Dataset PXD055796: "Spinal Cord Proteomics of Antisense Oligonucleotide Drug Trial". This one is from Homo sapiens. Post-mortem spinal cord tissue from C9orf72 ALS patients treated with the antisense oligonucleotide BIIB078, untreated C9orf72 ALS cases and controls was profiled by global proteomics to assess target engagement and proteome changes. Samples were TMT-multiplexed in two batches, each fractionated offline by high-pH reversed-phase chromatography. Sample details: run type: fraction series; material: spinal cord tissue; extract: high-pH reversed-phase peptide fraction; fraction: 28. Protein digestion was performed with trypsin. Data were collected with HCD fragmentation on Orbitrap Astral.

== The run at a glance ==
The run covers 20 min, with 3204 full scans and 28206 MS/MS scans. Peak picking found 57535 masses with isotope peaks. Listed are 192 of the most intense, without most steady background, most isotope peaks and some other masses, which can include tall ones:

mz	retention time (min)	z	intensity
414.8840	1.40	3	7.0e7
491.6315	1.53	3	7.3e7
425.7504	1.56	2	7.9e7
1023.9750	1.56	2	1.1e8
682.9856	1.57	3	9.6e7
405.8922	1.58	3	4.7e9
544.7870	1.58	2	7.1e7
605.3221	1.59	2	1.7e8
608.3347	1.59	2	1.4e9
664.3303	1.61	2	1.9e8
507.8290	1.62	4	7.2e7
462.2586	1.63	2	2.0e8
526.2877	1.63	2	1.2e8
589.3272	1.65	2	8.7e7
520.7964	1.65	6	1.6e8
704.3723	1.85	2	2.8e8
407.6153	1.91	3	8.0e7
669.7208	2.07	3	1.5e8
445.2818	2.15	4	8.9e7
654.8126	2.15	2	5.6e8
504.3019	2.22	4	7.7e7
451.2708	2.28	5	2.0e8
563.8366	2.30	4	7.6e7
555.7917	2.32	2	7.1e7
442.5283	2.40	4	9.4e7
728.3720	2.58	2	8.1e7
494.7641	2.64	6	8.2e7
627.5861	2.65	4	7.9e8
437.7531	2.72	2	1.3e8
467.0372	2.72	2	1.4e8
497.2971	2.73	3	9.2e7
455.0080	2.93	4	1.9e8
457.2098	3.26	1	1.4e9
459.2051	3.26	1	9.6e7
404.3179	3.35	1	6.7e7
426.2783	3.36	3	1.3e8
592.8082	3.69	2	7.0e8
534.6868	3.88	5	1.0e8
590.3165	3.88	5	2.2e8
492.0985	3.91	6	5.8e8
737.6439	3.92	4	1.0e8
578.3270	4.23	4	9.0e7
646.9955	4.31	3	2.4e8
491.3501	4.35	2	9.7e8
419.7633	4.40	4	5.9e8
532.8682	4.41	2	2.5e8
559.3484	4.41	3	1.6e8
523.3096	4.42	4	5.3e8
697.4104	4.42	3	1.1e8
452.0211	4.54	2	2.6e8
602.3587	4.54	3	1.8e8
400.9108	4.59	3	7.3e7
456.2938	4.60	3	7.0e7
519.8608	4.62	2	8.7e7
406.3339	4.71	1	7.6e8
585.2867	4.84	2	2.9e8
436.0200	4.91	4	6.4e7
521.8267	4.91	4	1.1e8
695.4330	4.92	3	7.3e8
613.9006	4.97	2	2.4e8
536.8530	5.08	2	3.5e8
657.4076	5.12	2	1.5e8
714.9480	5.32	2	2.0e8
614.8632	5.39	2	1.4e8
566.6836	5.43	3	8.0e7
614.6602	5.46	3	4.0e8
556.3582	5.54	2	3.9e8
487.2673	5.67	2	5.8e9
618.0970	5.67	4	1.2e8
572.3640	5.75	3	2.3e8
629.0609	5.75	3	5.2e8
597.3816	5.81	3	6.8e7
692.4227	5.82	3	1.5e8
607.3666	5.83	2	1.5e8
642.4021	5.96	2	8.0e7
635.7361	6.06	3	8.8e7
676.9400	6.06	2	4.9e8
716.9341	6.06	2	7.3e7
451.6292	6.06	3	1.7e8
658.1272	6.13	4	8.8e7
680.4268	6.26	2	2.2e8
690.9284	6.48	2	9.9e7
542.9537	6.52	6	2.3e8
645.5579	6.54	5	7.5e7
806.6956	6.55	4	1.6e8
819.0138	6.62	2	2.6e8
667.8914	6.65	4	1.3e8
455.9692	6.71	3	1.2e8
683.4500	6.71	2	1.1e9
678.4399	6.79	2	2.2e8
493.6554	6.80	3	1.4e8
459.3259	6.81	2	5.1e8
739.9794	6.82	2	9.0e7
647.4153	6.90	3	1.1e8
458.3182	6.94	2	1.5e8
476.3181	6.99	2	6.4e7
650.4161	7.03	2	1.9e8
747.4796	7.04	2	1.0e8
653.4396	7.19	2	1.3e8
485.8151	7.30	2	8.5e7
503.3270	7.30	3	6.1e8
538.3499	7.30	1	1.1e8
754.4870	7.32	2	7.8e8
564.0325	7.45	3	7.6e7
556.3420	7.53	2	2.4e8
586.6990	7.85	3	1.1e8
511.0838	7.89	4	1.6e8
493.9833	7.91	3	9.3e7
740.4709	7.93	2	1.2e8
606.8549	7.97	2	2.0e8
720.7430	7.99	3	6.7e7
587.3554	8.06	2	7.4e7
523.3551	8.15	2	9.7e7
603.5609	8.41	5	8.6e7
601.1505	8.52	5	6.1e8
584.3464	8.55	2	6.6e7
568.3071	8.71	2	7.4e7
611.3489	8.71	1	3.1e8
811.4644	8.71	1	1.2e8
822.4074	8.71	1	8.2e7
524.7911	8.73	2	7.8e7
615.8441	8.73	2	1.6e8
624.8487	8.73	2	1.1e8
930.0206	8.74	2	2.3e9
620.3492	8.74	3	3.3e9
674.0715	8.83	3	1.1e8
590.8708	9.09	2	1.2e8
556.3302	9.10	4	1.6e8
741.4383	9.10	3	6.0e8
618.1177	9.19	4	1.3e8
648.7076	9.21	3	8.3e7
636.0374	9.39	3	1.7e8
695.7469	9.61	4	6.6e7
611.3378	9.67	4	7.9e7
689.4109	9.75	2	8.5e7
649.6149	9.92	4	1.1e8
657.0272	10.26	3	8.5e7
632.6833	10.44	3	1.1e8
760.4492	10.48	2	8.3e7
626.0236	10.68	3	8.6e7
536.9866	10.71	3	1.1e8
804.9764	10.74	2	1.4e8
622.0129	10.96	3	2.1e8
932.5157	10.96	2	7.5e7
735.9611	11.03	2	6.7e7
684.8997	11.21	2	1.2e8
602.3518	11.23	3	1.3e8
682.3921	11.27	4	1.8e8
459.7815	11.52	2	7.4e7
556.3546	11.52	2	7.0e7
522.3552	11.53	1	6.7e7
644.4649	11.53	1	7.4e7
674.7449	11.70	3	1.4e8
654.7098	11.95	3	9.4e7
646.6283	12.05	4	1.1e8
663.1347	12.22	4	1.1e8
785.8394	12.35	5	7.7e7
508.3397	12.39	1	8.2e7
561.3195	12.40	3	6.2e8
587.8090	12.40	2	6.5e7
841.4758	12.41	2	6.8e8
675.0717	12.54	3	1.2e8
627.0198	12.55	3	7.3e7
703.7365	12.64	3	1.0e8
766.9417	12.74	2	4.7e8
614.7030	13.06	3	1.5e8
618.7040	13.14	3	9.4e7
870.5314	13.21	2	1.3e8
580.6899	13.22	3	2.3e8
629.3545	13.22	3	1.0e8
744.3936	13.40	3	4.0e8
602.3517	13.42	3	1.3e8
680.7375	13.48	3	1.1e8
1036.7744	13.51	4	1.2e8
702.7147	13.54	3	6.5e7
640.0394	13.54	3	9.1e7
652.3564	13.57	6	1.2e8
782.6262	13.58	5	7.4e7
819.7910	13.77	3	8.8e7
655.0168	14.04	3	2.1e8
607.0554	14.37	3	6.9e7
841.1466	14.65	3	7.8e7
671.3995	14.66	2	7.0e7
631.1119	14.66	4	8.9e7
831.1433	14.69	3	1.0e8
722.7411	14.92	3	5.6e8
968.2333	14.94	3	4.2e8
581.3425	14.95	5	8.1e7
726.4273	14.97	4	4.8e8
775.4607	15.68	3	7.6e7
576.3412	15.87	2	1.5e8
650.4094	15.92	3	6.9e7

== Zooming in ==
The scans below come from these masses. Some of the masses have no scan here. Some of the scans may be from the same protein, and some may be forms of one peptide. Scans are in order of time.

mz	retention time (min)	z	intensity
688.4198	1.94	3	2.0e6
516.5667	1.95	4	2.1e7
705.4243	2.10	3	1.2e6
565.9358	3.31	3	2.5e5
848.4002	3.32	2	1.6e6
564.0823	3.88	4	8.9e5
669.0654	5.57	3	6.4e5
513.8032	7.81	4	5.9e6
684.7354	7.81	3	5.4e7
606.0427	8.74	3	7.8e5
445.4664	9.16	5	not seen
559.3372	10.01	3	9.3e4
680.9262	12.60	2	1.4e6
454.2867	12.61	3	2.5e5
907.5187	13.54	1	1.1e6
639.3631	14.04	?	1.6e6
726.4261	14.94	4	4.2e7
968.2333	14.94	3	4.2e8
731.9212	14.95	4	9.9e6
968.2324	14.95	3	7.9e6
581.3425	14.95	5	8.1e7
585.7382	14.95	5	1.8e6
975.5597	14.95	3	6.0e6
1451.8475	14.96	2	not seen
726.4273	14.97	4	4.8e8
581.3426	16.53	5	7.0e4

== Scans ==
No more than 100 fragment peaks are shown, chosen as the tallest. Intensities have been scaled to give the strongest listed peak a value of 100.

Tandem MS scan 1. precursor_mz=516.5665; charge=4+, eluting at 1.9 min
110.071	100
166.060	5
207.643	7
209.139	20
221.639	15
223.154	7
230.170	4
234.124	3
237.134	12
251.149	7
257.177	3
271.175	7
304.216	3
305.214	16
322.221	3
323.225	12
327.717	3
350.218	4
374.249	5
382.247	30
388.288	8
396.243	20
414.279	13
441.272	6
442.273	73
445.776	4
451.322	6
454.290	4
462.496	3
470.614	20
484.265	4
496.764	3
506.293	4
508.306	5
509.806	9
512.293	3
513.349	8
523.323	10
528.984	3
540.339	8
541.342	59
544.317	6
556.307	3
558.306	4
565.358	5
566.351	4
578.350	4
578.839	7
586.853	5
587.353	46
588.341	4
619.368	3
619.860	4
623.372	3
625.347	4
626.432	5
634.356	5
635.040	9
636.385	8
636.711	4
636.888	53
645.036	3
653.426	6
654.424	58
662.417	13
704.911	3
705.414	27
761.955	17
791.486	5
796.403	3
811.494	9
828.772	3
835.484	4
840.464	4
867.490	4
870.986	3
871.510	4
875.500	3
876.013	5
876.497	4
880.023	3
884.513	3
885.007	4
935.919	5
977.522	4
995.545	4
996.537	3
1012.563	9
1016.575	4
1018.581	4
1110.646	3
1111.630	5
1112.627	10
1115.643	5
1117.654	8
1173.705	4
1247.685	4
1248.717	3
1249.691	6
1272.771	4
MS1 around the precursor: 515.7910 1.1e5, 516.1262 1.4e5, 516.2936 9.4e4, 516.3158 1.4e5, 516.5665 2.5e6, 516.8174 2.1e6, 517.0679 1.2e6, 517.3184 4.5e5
Candidate: (tmtpro)-HVLHVQLNRPNK(tmtpro)
Est. probability: 99%
Peak assignments:
| m/z | ion |
|---|---|
| 110.071 | H immonium |
| 209.139 | HV-CO internal |
| 221.639 | b(1)++ |
| 223.154 | LH-CO internal |
| 237.134 | HV internal |
| 251.149 | LH internal |
| 271.175 | b(2)++ |
| 305.214 | tag ion |
| 327.717 | b(3)++ |
| 350.218 | VLH internal |
| 396.243 | b(4)++ |
| 414.279 | a(1)+ |
| 442.273 | b(1)+ |
| 445.776 | b(5)++ |
| 451.322 | y(1)+ |
| 470.614 | y(9)+++ |
| 508.306 | y(10)+++ |
| 509.806 | b(6)++ |
| 512.293 | QLNR internal |
| 513.349 | a(2)+ |
| 523.323 | y(6)++ |
| 541.342 | b(2)+ |
| 565.358 | y(2)+ |
| 566.351 | b(7)++ |
| 578.839 | y(7)-NH3++ |
| 587.353 | y(7)++ |
| 623.372 | b(8)++ |
| 626.432 | a(3)+ |
| 636.888 | y(8)++ |
| 654.424 | b(3)+ |
| 662.417 | y(3)+ |
| 705.414 | y(9)++ |
| 761.955 | y(10)++ |
| 791.486 | b(4)+ |
| 811.494 | y(11)++ |
| 1173.705 | y(7)+ |
| 1272.771 | y(8)+ |

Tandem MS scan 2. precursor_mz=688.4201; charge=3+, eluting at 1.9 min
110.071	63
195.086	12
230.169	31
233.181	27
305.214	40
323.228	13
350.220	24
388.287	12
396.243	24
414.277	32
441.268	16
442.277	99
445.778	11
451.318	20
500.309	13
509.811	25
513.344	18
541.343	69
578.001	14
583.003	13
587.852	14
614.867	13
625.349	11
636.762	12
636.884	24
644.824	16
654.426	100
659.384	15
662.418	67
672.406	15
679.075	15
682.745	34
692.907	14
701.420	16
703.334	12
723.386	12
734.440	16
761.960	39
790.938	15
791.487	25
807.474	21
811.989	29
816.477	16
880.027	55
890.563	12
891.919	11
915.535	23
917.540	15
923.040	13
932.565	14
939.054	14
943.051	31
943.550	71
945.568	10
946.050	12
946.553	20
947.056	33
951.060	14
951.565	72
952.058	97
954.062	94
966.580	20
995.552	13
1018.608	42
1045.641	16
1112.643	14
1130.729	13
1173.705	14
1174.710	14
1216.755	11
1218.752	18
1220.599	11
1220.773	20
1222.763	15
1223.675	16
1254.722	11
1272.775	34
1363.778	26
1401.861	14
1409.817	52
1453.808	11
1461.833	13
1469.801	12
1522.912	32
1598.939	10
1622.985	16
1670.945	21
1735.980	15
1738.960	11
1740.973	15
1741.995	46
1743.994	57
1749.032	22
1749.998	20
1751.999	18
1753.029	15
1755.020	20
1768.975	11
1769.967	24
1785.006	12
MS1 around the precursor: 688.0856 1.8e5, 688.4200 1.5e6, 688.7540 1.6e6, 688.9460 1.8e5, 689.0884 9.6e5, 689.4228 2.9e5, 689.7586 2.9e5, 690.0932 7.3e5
The same neutral mass as scan 1, at another charge and at about the same time. Recurring here: that scan's b(5)++, b(6)++, y(1)+, y(3)+, y(7)+, y(8)+, y(8)++ and y(10)++.
Candidate: (tmtpro)-HVLHVQLNRPNK(tmtpro)
Est. probability: 99%
Peak assignments:
| m/z | ion |
|---|---|
| 110.071 | H immonium |
| 305.214 | tag ion |
| 350.220 | VLH internal |
| 396.243 | b(4)++ |
| 414.277 | a(1)+ |
| 442.277 | b(1)+ |
| 445.778 | b(5)++ |
| 451.318 | y(1)+ |
| 509.811 | b(6)++ |
| 513.344 | a(2)+ |
| 541.343 | b(2)+ |
| 614.867 | b(8)-NH3++ |
| 636.884 | y(8)++ |
| 654.426 | b(3)+ |
| 662.418 | y(3)+ |
| 682.745 | precursor-NH3+++ |
| 692.907 | b(9)-NH3++ |
| 701.420 | b(9)++ |
| 761.960 | y(10)++ |
| 791.487 | b(4)+ |
| 890.563 | b(5)+ |
| 915.535 | y(5)-NH3+ |
| 932.565 | y(5)+ |
| 1018.608 | b(6)+ |
| 1045.641 | y(6)+ |
| 1173.705 | y(7)+ |
| 1174.710 | y(7)+ iso1 |
| 1272.775 | y(8)+ |
| 1401.861 | b(9)+ |
| 1409.817 | y(9)+ |
| 1522.912 | y(10)+ |

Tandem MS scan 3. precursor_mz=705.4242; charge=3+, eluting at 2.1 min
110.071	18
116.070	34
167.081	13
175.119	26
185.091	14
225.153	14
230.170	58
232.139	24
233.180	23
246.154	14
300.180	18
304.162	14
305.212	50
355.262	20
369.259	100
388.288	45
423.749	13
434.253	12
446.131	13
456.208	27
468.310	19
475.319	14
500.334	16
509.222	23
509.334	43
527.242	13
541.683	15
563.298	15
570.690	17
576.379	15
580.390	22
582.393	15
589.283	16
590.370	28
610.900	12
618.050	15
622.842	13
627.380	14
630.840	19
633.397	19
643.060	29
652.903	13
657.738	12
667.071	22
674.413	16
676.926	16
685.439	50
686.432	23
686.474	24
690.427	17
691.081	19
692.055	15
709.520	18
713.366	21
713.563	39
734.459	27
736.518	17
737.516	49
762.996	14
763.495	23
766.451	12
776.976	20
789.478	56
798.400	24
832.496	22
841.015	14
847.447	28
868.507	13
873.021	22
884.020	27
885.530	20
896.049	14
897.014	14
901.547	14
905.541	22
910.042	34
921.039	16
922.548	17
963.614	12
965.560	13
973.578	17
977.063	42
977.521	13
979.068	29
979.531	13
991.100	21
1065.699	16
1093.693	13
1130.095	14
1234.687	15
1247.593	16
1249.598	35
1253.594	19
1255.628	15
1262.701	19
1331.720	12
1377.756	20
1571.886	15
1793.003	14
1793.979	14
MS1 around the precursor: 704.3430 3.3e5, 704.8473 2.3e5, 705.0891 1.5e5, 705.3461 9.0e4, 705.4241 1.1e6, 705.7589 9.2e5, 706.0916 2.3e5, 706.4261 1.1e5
Candidate: (tmtpro)-K(tmtpro)PTSAK(tmtpro)PSSTTP
Est. probability: 35%
Alternative assignments: anything else - 65%
Peak assignments:
| m/z | ion |
|---|---|
| 116.070 | y(1)+ |
| 305.212 | tag ion |
| 369.259 | b(1)++ |
| 468.310 | b(3)++ |
| 589.283 | y(6)+ |
| 709.520 | a(1)+ |
| 737.516 | b(1)+ |
| 763.495 | b(6)++ |
| 991.100 | b(11)-H2O++ |
| 1093.693 | b(5)+ |
| 1262.701 | y(10)-H2O+ |
| 1377.756 | y(11)+ |

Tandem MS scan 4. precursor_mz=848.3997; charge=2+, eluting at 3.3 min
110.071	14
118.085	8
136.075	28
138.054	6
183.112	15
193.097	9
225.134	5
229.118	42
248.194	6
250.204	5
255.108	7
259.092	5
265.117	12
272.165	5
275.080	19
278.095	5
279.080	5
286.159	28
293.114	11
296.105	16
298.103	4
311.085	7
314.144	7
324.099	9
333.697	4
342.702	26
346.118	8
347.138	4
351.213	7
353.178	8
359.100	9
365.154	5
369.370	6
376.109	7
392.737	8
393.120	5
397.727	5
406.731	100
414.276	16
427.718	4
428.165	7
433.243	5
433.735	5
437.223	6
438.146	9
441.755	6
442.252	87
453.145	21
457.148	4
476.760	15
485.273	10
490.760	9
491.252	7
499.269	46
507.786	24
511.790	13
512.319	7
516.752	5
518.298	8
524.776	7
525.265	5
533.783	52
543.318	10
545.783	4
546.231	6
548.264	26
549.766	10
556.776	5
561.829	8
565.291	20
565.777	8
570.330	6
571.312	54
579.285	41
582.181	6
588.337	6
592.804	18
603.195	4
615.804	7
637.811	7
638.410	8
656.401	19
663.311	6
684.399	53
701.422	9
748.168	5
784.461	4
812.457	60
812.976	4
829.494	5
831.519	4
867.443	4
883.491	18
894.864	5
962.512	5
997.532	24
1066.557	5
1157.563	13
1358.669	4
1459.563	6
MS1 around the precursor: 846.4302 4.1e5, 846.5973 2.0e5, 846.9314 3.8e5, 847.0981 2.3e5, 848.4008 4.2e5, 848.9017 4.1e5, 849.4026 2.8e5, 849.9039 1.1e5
Candidate: (tmtpro)-HELQANC(cam)YEEV
Est. probability: 99%
Peak assignments:
| m/z | ion |
|---|---|
| 110.071 | H immonium |
| 118.085 | y(1)+ |
| 136.075 | Y immonium |
| 229.118 | y(2)-H2O+ |
| 259.092 | EE internal |
| 265.117 | YE-CO internal |
| 275.080 | NC(cam) internal |
| 293.114 | YE internal |
| 296.105 | C(cam)Y-CO internal |
| 314.144 | QAN internal |
| 324.099 | C(cam)Y internal |
| 346.118 | ANC(cam) internal |
| 414.276 | a(1)+ |
| 433.243 | b(5)-H2O++ |
| 433.735 | b(5)-NH3++ |
| 442.252 | b(5)++ |
| 453.145 | C(cam)YE internal |
| 490.760 | b(6)-NH3++ |
| 499.269 | b(6)++ |
| 543.318 | a(2)+ |
| 571.312 | b(2)+ |
| 579.285 | b(7)++ |
| 582.181 | C(cam)YEE internal |
| 656.401 | a(3)+ |
| 684.399 | b(3)+ |
| 784.461 | a(4)+ |
| 812.457 | b(4)+ |
| 883.491 | b(5)+ |
| 997.532 | b(6)+ |
| 1157.563 | b(7)+ |

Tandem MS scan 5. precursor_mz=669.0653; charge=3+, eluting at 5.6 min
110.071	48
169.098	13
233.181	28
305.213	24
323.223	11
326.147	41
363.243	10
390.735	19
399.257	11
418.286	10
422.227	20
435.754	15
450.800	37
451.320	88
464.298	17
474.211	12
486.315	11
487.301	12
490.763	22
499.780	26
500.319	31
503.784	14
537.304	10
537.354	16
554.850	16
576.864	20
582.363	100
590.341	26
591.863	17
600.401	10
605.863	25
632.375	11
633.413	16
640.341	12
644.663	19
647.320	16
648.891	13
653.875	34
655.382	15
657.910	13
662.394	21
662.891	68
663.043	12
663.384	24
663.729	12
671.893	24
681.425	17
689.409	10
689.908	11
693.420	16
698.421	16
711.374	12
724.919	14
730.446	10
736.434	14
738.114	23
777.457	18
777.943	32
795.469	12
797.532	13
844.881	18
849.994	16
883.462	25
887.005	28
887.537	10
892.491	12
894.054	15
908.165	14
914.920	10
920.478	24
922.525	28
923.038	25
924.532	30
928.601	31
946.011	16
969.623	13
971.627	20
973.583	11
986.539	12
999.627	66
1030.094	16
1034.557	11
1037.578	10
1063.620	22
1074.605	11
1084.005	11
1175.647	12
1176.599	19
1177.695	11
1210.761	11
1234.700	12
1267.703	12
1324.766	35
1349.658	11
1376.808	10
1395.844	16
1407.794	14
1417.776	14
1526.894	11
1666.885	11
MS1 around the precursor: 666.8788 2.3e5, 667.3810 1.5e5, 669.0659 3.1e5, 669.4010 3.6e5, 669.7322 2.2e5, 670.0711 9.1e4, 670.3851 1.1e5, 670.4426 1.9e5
Candidate: (tmtpro)-RPGSLLAPNNVMK(tmtpro)
Est. probability: 99%
Peak assignments:
| m/z | ion |
|---|---|
| 305.213 | tag ion |
| 326.147 | PNN internal |
| 399.257 | b(5)-H2O++ |
| 451.320 | y(1)+ |
| 500.319 | b(7)++ |
| 503.784 | y(6)++ |
| 582.363 | y(2)+ |
| 605.863 | b(9)++ |
| 653.875 | b(10)-H2O++ |
| 662.891 | b(10)++ |
| 663.384 | precursor-NH3+++ |
| 681.425 | y(3)+ |
| 777.457 | y(4)-H2O+ |
| 777.943 | b(12)++ |
| 795.469 | y(4)+ |
| 892.491 | y(5)-NH3+ |
| 928.601 | b(6)+ |
| 971.627 | a(7)+ |
| 999.627 | b(7)+ |
| 1324.766 | b(10)+ |
| 1526.894 | y(12)-H2O+ |

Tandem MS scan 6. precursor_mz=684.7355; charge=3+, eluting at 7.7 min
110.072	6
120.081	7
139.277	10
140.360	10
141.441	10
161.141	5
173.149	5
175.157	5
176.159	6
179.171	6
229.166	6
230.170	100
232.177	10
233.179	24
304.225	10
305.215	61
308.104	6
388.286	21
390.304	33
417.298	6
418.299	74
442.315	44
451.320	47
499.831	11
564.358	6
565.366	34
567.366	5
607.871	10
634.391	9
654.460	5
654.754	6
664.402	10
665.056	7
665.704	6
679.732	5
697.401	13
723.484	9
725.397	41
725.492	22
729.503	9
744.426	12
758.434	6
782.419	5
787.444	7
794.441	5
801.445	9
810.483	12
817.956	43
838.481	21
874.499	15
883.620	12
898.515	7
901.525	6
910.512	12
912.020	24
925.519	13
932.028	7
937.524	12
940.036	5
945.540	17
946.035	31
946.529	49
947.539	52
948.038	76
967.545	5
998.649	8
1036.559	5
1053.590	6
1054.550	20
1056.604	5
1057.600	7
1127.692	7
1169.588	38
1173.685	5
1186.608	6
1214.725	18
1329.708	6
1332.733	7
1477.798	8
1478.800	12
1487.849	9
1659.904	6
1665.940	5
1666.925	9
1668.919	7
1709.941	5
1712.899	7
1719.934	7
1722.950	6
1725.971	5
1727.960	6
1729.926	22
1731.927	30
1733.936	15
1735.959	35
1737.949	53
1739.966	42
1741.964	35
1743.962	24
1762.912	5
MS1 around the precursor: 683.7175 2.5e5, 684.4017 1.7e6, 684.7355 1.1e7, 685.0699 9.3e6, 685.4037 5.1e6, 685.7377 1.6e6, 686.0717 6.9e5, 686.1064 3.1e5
Candidate: (tmtpro)-LFC(cam)LSEDK(tmtpro)K(tmtpro)
Est. probability: 99%
Peak assignments:
| m/z | ion |
|---|---|
| 120.081 | F immonium |
| 305.215 | tag ion |
| 390.304 | a(1)+ |
| 418.299 | b(1)+ |
| 442.315 | y(2)++ |
| 451.320 | y(1)+ |
| 499.831 | y(3)++ |
| 565.366 | b(2)+ |
| 607.871 | y(5)++ |
| 664.402 | y(6)++ |
| 697.401 | a(3)+ |
| 725.397 | b(3)+ |
| 744.426 | y(7)++ |
| 801.445 | b(8)++ |
| 810.483 | a(4)+ |
| 817.956 | y(8)++ |
| 838.481 | b(4)+ |
| 883.620 | y(2)+ |
| 925.519 | b(5)+ |
| 998.649 | y(3)+ |
| 1054.550 | b(6)+ |
| 1127.692 | y(4)+ |
| 1169.588 | b(7)+ |
| 1214.725 | y(5)+ |
| 1487.849 | y(7)+ |

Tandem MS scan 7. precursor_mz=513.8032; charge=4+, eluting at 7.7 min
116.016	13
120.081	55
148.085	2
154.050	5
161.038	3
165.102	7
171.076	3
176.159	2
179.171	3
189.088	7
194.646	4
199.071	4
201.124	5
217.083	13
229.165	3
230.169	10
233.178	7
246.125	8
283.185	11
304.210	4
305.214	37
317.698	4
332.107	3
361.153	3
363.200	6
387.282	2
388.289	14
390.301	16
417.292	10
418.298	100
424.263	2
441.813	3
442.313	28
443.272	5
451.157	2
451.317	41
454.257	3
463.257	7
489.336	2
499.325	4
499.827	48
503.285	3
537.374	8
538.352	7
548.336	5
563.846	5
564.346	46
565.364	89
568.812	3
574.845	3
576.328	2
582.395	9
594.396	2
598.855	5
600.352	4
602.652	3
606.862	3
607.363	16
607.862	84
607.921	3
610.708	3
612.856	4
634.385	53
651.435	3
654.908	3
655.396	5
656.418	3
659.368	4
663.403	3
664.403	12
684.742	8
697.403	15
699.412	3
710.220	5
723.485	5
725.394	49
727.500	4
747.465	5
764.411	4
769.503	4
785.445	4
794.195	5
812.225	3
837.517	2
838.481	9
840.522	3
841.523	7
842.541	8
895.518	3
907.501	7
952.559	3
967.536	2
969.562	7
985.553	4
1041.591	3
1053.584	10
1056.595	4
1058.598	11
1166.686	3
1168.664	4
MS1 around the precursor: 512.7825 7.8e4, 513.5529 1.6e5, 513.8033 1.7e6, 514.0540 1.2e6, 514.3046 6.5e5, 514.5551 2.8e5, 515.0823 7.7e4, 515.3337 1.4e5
The same neutral mass as scan 6, at another charge and at about the same time. The peaks in common include scan 6's b(2)+, b(3)+, b(4)+, y(1)+, y(2)++, y(3)++, y(5)++ and y(6)++.
Candidate: (tmtpro)-LFC(cam)LSEDK(tmtpro)K(tmtpro)
Est. probability: 99%
Peak assignments:
| m/z | ion |
|---|---|
| 120.081 | F immonium |
| 189.088 | SE-CO internal |
| 199.071 | SE-H2O internal |
| 201.124 | LS internal |
| 217.083 | SE internal |
| 305.214 | tag ion |
| 332.107 | SED internal |
| 361.153 | C(cam)LS internal |
| 390.301 | a(1)+ |
| 418.298 | b(1)+ |
| 442.313 | y(2)++ |
| 443.272 | y(6)+++ |
| 451.317 | y(1)+ |
| 499.827 | y(3)++ |
| 537.374 | a(2)+ |
| 548.336 | DK(tmtpro) internal |
| 564.346 | y(4)++ |
| 565.364 | b(2)+ |
| 598.855 | y(5)-H2O++ |
| 607.862 | y(5)++ |
| 655.396 | y(6)-H2O++ |
| 664.403 | y(6)++ |
| 697.403 | a(3)+ |
| 725.394 | b(3)+ |
| 764.411 | SEDK(tmtpro) internal |
| 838.481 | b(4)+ |
| 907.501 | b(5)-H2O+ |

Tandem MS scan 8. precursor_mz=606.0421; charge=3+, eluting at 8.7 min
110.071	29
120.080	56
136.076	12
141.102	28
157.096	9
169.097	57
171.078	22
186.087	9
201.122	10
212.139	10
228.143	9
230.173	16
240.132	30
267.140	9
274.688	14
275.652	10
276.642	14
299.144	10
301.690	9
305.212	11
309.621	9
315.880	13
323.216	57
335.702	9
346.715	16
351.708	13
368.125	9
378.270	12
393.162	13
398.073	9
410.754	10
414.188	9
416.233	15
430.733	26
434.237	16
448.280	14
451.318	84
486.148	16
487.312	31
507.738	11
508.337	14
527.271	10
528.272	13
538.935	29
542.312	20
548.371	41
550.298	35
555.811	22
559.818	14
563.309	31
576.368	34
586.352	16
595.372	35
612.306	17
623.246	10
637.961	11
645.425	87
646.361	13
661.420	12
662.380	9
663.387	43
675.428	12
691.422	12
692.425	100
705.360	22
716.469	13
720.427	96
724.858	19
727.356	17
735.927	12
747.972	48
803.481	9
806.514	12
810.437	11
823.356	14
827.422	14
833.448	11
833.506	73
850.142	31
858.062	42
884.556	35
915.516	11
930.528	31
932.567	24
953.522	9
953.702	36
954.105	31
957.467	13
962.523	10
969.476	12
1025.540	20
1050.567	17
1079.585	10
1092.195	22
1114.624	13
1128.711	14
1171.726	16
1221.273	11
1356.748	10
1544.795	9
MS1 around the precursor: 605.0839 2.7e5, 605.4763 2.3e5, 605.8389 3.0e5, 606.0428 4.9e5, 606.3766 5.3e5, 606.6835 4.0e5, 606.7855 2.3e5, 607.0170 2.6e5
Candidate: (tmtpro)-SLASGLVPAAPPK(tmtpro)
Est. probability: 99%
Peak assignments:
| m/z | ion |
|---|---|
| 240.132 | PAA internal |
| 274.688 | y(2)++ |
| 305.212 | tag ion |
| 323.216 | y(3)++ |
| 434.237 | PAAPP internal |
| 451.318 | y(1)+ |
| 487.312 | b(2)-H2O+ |
| 548.371 | y(2)+ |
| 576.368 | b(3)+ |
| 645.425 | y(3)+ |
| 663.387 | b(4)+ |
| 692.425 | a(5)+ |
| 716.469 | y(4)+ |
| 720.427 | b(5)+ |
| 833.506 | b(6)+ |
| 884.556 | y(6)+ |
| 932.567 | b(7)+ |

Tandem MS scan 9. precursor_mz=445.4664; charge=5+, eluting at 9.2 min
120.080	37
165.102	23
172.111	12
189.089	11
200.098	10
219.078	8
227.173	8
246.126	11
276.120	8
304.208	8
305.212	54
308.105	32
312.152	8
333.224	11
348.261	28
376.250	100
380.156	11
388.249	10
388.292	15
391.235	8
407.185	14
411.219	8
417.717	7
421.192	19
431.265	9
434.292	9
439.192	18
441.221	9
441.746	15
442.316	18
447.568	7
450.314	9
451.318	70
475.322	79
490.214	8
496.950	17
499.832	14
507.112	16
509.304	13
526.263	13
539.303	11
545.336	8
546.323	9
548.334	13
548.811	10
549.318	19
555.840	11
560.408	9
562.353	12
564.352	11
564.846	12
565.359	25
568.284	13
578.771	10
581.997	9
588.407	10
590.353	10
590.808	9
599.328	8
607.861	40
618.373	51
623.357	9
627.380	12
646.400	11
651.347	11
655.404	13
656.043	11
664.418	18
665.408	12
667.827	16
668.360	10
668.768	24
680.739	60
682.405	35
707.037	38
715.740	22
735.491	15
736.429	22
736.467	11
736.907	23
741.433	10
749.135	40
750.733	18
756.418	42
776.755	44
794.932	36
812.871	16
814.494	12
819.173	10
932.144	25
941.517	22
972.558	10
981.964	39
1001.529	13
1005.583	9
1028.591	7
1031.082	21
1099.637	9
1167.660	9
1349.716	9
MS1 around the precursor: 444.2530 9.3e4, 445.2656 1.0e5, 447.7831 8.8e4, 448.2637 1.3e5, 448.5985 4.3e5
Candidate: (tmtpro)-AVLFC(cam)LSEDK(tmtpro)K(tmtpro) selected as M+1
Est. probability: 99%
Peak assignments:
| m/z | ion |
|---|---|
| 120.080 | F immonium |
| 348.261 | a(1)+ |
| 376.250 | b(1)+ |
| 421.192 | LFC(cam) internal |
| 434.292 | y(1)-NH3+ |
| 442.316 | y(2)++ |
| 451.318 | y(1)+ |
| 475.322 | b(2)+ |
| 499.832 | y(3)++ |
| 555.840 | y(4)-NH3++ |
| 560.408 | a(3)+ |
| 564.352 | y(4)++ |
| 588.407 | b(3)+ |
| 607.861 | y(5)++ |
| 655.404 | y(6)-H2O++ |
| 664.418 | y(6)++ |

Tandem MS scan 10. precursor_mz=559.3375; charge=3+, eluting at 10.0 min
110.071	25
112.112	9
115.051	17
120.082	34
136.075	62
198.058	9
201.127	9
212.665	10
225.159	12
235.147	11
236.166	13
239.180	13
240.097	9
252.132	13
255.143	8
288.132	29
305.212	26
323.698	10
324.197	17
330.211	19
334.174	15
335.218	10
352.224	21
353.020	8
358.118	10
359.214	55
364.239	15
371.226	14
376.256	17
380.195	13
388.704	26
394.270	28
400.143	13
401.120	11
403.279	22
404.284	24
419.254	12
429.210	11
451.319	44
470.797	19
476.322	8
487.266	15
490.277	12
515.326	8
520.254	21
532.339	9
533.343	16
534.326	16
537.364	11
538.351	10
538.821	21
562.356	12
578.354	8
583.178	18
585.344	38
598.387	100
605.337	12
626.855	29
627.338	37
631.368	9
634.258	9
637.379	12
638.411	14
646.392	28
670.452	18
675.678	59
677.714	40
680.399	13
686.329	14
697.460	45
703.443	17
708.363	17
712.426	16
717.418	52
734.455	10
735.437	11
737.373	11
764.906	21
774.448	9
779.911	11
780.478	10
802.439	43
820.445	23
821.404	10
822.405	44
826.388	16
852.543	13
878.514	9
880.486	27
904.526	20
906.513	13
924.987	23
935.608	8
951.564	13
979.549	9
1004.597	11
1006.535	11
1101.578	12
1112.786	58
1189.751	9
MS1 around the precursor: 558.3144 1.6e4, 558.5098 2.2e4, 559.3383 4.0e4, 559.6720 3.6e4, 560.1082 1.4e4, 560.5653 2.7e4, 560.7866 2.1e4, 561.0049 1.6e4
Candidate: (tmtpro)-NINAYVVFK(tmtpro)
Est. probability: 99%
Peak assignments:
| m/z | ion |
|---|---|
| 120.082 | F immonium |
| 136.075 | Y immonium |
| 305.212 | tag ion |
| 334.174 | AYV internal |
| 419.254 | b(1)+ |
| 451.319 | y(1)+ |
| 532.339 | b(2)+ |
| 598.387 | y(2)+ |
| 646.392 | b(3)+ |
| 697.460 | y(3)+ |
| 717.418 | b(4)+ |
| 880.486 | b(5)+ |
| 979.549 | b(6)+ |

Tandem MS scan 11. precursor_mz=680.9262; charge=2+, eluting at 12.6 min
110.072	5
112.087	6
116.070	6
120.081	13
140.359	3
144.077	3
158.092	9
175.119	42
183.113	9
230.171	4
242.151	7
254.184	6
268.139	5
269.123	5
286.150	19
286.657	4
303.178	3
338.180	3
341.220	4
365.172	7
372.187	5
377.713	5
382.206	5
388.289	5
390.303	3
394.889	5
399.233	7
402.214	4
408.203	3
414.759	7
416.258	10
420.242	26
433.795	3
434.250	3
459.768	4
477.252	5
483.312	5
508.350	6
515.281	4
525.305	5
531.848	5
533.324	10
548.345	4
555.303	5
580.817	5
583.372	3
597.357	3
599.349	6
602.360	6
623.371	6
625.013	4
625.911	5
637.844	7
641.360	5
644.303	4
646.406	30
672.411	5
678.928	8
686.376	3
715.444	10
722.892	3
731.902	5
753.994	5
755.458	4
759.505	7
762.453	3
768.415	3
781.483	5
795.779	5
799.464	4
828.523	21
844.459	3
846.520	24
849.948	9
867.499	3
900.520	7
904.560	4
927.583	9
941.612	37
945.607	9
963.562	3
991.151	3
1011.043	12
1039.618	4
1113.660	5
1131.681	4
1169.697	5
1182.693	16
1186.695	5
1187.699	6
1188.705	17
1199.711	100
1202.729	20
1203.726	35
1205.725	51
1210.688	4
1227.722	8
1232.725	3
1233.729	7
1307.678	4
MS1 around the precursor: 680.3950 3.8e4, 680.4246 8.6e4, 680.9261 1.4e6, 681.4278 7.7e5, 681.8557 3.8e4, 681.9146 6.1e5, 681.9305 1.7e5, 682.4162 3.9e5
Candidate: (tmtpro)-DLILSVLQR
Est. probability: 99%
Peak assignments:
| m/z | ion |
|---|---|
| 112.087 | R-NH3 immonium |
| 158.092 | y(1)-NH3+ |
| 175.119 | y(1)+ |
| 286.150 | y(2)-NH3+ |
| 303.178 | y(2)+ |
| 341.220 | VLQ internal |
| 399.233 | y(3)-NH3+ |
| 416.258 | y(3)+ |
| 420.242 | b(1)+ |
| 533.324 | b(2)+ |
| 602.360 | y(5)+ |
| 646.406 | b(3)+ |
| 672.411 | precursor-NH3++ |
| 715.444 | y(6)+ |
| 759.505 | b(4)+ |
| 828.523 | y(7)+ |
| 846.520 | b(5)+ |
| 927.583 | b(6)-H2O+ |
| 941.612 | y(8)+ |
| 945.607 | b(6)+ |
| 1169.697 | b(8)-NH3+ |

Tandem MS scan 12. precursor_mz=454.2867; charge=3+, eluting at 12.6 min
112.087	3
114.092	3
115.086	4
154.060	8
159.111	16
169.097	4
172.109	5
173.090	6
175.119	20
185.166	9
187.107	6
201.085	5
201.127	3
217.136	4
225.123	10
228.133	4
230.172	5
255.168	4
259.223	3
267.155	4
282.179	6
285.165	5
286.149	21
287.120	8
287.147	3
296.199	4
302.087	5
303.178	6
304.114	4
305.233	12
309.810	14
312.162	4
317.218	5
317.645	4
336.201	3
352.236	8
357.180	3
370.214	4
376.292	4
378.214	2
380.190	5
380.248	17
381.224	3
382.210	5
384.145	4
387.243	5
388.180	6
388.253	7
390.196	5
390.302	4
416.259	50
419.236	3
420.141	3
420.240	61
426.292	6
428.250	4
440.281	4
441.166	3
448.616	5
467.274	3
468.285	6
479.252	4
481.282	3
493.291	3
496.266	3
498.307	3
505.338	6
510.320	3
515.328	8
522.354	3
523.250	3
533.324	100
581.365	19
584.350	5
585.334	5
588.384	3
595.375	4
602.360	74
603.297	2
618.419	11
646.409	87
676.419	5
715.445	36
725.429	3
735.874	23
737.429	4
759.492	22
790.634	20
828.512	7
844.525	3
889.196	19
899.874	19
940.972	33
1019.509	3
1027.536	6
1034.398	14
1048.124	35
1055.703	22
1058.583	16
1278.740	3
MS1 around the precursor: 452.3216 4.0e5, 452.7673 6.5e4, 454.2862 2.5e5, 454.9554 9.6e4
The same neutral mass as scan 11, at another charge and at about the same time. Recurring here: scan 11's b(2)+, b(3)+, b(4)+, y(1)+, y(2)+, y(3)+, y(5)+ and y(6)+.
Candidate: (tmtpro)-DLILSVLQR
Est. probability: 99%
Peak assignments:
| m/z | ion |
|---|---|
| 112.087 | R-NH3 immonium |
| 159.111 | SV-CO internal |
| 169.097 | SV-H2O internal |
| 175.119 | y(1)+ |
| 187.107 | SV internal |
| 285.165 | y(2)-H2O+ |
| 286.149 | y(2)-NH3+ |
| 303.178 | y(2)+ |
| 416.259 | y(3)+ |
| 420.240 | b(1)+ |
| 428.250 | SVLQ internal |
| 448.616 | precursor-NH3+++ |
| 498.307 | y(4)-NH3+ |
| 515.328 | y(4)+ |
| 533.324 | b(2)+ |
| 584.350 | y(5)-H2O+ |
| 585.334 | y(5)-NH3+ |
| 602.360 | y(5)+ |
| 618.419 | a(3)+ |
| 646.409 | b(3)+ |
| 715.445 | y(6)+ |
| 759.492 | b(4)+ |
| 828.512 | b(5)-H2O+ |

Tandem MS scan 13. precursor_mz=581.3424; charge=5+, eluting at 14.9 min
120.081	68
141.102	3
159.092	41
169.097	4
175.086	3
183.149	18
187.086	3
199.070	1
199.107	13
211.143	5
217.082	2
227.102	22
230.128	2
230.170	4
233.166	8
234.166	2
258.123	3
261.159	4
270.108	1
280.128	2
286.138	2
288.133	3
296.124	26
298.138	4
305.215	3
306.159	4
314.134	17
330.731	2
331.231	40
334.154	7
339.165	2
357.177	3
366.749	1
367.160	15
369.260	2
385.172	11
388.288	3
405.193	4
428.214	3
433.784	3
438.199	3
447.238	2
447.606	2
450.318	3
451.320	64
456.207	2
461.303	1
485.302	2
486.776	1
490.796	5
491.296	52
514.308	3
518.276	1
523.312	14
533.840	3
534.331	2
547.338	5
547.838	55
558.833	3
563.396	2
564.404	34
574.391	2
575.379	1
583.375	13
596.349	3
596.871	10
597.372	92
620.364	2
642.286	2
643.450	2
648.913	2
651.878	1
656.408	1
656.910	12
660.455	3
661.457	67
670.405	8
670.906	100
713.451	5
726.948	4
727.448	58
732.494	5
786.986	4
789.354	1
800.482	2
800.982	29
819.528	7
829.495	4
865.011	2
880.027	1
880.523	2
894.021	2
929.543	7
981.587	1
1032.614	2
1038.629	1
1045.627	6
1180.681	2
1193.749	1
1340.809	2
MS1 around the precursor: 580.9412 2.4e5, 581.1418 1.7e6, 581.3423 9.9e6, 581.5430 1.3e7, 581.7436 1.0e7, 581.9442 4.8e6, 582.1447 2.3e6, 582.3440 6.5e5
Candidate: (tmtpro)-K(tmtpro)EDLVFIFWAPESAPLK(tmtpro)
Est. probability: 99%
Peak assignments:
| m/z | ion |
|---|---|
| 120.081 | F immonium |
| 141.102 | AP-CO internal |
| 159.092 | W immonium |
| 169.097 | AP internal |
| 183.149 | PL-CO internal |
| 199.070 | ES-H2O internal |
| 199.107 | PE-CO internal |
| 211.143 | PL internal |
| 217.082 | ES internal |
| 227.102 | PE internal |
| 230.128 | WA-CO internal |
| 233.166 | FI-CO internal |
| 258.123 | WA internal |
| 261.159 | FI internal |
| 280.128 | APE-H2O internal |
| 296.124 | PES-H2O internal |
| 298.138 | APE internal |
| 305.215 | tag ion |
| 306.159 | FW-CO internal |
| 314.134 | PES internal |
| 331.231 | y(3)++ |
| 334.154 | FW internal |
| 366.749 | y(4)++ |
| 369.260 | b(1)++ |
| 385.172 | APES internal |
| 405.193 | FWA internal |
| 433.784 | b(2)++ |
| 447.238 | IFW internal |
| 451.320 | y(1)+ |
| 491.296 | b(3)++ |
| 514.308 | y(7)-H2O++ |
| 518.276 | IFWA internal |
| 523.312 | y(7)++ |
| 547.838 | b(4)++ |
| 558.833 | y(8)++ |
| 564.404 | y(2)+ |
| 597.372 | b(5)++ |
| 643.450 | y(3)-H2O+ |
| 651.878 | y(9)++ |
| 661.457 | y(3)+ |
| 670.906 | b(6)++ |
| 727.448 | b(7)++ |
| 732.494 | y(4)+ |
| 800.982 | b(8)++ |
| 819.528 | y(5)+ |
| 894.021 | b(9)++ |
| 929.543 | b(10)++ |
| 981.587 | b(3)+ |
| 1045.627 | y(7)+ |
| 1193.749 | b(5)+ |
| 1340.809 | b(6)+ |

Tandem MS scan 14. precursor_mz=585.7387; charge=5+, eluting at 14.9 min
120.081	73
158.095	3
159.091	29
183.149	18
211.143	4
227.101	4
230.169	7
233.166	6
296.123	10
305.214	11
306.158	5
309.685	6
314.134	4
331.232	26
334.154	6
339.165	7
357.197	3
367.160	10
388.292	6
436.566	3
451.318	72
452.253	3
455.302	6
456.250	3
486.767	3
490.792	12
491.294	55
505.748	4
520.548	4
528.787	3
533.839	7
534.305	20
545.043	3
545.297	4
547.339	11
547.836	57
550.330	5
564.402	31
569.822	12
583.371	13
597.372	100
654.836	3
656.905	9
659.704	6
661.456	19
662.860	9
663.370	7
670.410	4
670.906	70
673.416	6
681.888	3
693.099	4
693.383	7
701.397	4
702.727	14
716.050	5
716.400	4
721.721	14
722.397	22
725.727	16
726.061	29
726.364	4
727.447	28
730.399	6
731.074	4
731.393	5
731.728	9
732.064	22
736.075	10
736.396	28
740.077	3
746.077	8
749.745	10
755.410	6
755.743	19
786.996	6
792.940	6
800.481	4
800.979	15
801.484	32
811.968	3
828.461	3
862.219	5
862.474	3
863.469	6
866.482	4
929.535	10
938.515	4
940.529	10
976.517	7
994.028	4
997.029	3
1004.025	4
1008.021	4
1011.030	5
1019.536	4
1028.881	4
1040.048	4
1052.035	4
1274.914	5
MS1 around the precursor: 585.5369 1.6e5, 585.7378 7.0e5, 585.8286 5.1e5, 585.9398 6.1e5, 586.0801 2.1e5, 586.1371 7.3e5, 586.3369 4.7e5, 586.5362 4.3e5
Relative to scan 13, the neutral mass is about 21.98 Da heavier. The peaks in common include scan 13's b(6)++, b(7)++, b(8)++, b(10)++, y(1)+, y(2)+, y(3)+ and y(3)++. Shifted by that mass, divided by the ion's charge: scan 13's y(7)++ to 534.305, y(8)++ to 569.822, y(9)++ to 662.860.
Candidate: (tmtpro)-K(tmtpro)EDLVFIFWAPESAPLK(tmtpro) and a sodium ion in place of a proton (+21.982 Da), position not fixed by the fragments
Est. probability: 90%
Peak assignments:
| m/z | ion |
|---|---|
| 120.081 | F immonium |
| 159.091 | W immonium |
| 183.149 | PL-CO internal |
| 211.143 | PL internal |
| 305.214 | tag ion |
| 306.158 | FW-CO internal |
| 331.232 | y(3)++ |
| 334.154 | FW internal |
| 451.318 | y(1)+ |
| 491.294 | b(3)++ |
| 534.305 | y(7)++ |
| 547.836 | b(4)++ |
| 564.402 | y(2)+ |
| 569.822 | y(8)++ |
| 597.372 | b(5)++ |
| 661.456 | y(3)+ |
| 662.860 | y(9)++ |
| 670.906 | b(6)++ |
| 727.447 | b(7)++ |
| 736.396 | y(10)++ |
| 792.940 | y(11)++ |
| 800.979 | b(8)++ |
| 866.482 | y(12)++ |
| 929.535 | b(10)++ |

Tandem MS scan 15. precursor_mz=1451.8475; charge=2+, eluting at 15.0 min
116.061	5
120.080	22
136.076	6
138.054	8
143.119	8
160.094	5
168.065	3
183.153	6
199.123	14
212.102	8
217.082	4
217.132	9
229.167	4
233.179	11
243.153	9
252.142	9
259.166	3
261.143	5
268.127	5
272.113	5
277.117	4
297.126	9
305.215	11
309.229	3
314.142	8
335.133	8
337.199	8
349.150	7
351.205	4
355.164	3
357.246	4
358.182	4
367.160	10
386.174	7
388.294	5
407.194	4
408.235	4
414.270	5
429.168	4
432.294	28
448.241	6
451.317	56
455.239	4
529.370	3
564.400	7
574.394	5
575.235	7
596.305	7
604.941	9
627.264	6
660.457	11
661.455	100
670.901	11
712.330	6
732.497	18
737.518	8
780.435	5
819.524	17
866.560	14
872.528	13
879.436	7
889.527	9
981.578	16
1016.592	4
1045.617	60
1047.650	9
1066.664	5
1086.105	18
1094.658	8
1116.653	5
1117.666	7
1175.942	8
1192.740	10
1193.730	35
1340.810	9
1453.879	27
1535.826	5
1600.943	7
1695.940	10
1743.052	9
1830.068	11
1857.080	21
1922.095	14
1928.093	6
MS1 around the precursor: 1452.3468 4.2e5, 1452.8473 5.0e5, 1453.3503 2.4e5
Same neutral mass as scan 13, at another charge and at about the same time. Recurring here: that scan's b(5)+, b(6)+, y(1)+, y(2)+, y(3)+, y(4)+, y(5)+ and y(7)+.
Candidate: (tmtpro)-K(tmtpro)EDLVFIFWAPESAPLK(tmtpro)
Est. probability: 99%
Peak assignments:
| m/z | ion |
|---|---|
| 120.080 | F immonium |
| 217.082 | ES internal |
| 305.215 | tag ion |
| 451.317 | y(1)+ |
| 564.400 | y(2)+ |
| 661.455 | y(3)+ |
| 732.497 | y(4)+ |
| 737.518 | b(1)+ |
| 819.524 | y(5)+ |
| 866.560 | b(2)+ |
| 981.578 | b(3)+ |
| 1045.617 | y(7)+ |
| 1066.664 | a(4)+ |
| 1086.105 | b(13)++ |
| 1094.658 | b(4)+ |
| 1116.653 | y(8)+ |
| 1193.730 | b(5)+ |
| 1340.810 | b(6)+ |
| 1453.879 | b(7)+ |
| 1600.943 | b(8)+ |
| 1922.095 | y(14)+ |

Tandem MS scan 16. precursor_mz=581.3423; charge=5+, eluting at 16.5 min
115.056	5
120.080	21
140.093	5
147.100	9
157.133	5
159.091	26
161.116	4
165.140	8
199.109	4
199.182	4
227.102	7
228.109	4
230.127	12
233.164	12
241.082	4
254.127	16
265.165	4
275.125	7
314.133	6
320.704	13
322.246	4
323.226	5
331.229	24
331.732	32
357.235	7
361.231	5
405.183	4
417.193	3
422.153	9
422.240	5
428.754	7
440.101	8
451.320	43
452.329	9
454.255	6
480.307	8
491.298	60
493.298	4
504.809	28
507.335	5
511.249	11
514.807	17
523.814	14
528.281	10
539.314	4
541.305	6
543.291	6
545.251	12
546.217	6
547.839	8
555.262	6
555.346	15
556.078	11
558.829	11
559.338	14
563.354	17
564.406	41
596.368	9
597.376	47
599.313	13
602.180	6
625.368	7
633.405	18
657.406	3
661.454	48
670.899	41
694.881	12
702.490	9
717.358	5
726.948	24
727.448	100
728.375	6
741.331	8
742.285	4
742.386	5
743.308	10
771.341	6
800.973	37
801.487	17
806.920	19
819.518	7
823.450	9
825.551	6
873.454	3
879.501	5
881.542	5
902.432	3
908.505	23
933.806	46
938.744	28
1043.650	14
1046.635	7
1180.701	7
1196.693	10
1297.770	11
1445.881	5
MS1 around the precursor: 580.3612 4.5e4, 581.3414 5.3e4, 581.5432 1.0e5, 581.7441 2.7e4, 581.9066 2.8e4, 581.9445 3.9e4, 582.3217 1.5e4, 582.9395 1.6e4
The same precursor as scan 13, but 2 min later. Shared peaks include that scan's b(7)++, b(8)++, y(1)+, y(2)+, y(3)+, y(3)++, y(5)+ and y(8)++.
Candidate: (tmtpro)-K(tmtpro)EDLVFIFWAPESAPLK(tmtpro)
Est. probability: 99%
Peak assignments:
| m/z | ion |
|---|---|
| 120.080 | F immonium |
| 159.091 | W immonium |
| 227.102 | PE internal |
| 314.133 | PES internal |
| 331.229 | y(3)++ |
| 451.320 | y(1)+ |
| 491.298 | b(3)++ |
| 514.807 | y(7)-NH3++ |
| 547.839 | b(4)++ |
| 558.829 | y(8)++ |
| 564.406 | y(2)+ |
| 597.376 | b(5)++ |
| 661.454 | y(3)+ |
| 670.899 | b(6)++ |
| 727.448 | b(7)++ |
| 800.973 | b(8)++ |
| 819.518 | y(5)+ |

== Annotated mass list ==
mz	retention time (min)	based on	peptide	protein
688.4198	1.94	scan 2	(tmtpro)-HVLHVQLNRPNK(tmtpro)	ECH1
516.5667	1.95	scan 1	(tmtpro)-HVLHVQLNRPNK(tmtpro)	ECH1
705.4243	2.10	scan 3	(tmtpro)-K(tmtpro)PTSAK(tmtpro)PSSTTP (only a guess)	MAP4, if the peptide is right
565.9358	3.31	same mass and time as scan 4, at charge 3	(tmtpro)-HELQANC(cam)YEEV	CFL1
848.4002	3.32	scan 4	(tmtpro)-HELQANC(cam)YEEV	CFL1
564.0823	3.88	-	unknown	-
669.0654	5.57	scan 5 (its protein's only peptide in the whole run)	(tmtpro)-RPGSLLAPNNVMK(tmtpro)	ANO8 (rests on one peptide)
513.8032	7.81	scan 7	(tmtpro)-LFC(cam)LSEDK(tmtpro)K(tmtpro)	CFL1
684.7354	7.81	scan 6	(tmtpro)-LFC(cam)LSEDK(tmtpro)K(tmtpro)	CFL1
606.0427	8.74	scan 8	(tmtpro)-SLASGLVPAAPPK(tmtpro)	MAP4
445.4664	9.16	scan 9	(tmtpro)-AVLFC(cam)LSEDK(tmtpro)K(tmtpro) selected as M+1	CFL1
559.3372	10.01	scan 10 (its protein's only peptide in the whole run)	(tmtpro)-NINAYVVFK(tmtpro)	RBM34 (rests on one peptide)
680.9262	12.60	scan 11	(tmtpro)-DLILSVLQR	SYTL4
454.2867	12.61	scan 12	(tmtpro)-DLILSVLQR	SYTL4
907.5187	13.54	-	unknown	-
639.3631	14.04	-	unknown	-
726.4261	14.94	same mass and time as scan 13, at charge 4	(tmtpro)-K(tmtpro)EDLVFIFWAPESAPLK(tmtpro)	CFL1 (or a close relative)
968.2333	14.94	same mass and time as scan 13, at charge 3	(tmtpro)-K(tmtpro)EDLVFIFWAPESAPLK(tmtpro)	CFL1 (or a close relative)
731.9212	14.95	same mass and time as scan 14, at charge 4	(tmtpro)-K(tmtpro)EDLVFIFWAPESAPLK(tmtpro) with a sodium ion in place of a proton (+21.982 Da); the site is not settled	CFL1 (or a close relative)
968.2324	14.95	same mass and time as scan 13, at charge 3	(tmtpro)-K(tmtpro)EDLVFIFWAPESAPLK(tmtpro)	CFL1 (or a close relative)
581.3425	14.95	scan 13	(tmtpro)-K(tmtpro)EDLVFIFWAPESAPLK(tmtpro)	CFL1 (or a close relative)
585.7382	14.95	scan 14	(tmtpro)-K(tmtpro)EDLVFIFWAPESAPLK(tmtpro) and a sodium ion in place of a proton (+21.982 Da), position not fixed by the fragments	CFL1 (or a close relative)
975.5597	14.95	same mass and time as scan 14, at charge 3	(tmtpro)-K(tmtpro)EDLVFIFWAPESAPLK(tmtpro) + a sodium ion in place of a proton (+21.982 Da) (site open)	CFL1 (or a close relative)
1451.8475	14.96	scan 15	(tmtpro)-K(tmtpro)EDLVFIFWAPESAPLK(tmtpro)	CFL1 (or a close relative)
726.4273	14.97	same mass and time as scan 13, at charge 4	(tmtpro)-K(tmtpro)EDLVFIFWAPESAPLK(tmtpro)	CFL1 (or a close relative)
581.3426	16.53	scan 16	(tmtpro)-K(tmtpro)EDLVFIFWAPESAPLK(tmtpro)	CFL1 (or a close relative)

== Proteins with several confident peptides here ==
- Scans 4, 6, 7, 9, 13, 14, 15 and 16: 4 peptides of Cofilin-1 (CFL1, P23528). These scans cover residues 35-45, 96-112 and 133-143 of its 166 residues. 1 of the peptides could also come from a close relative.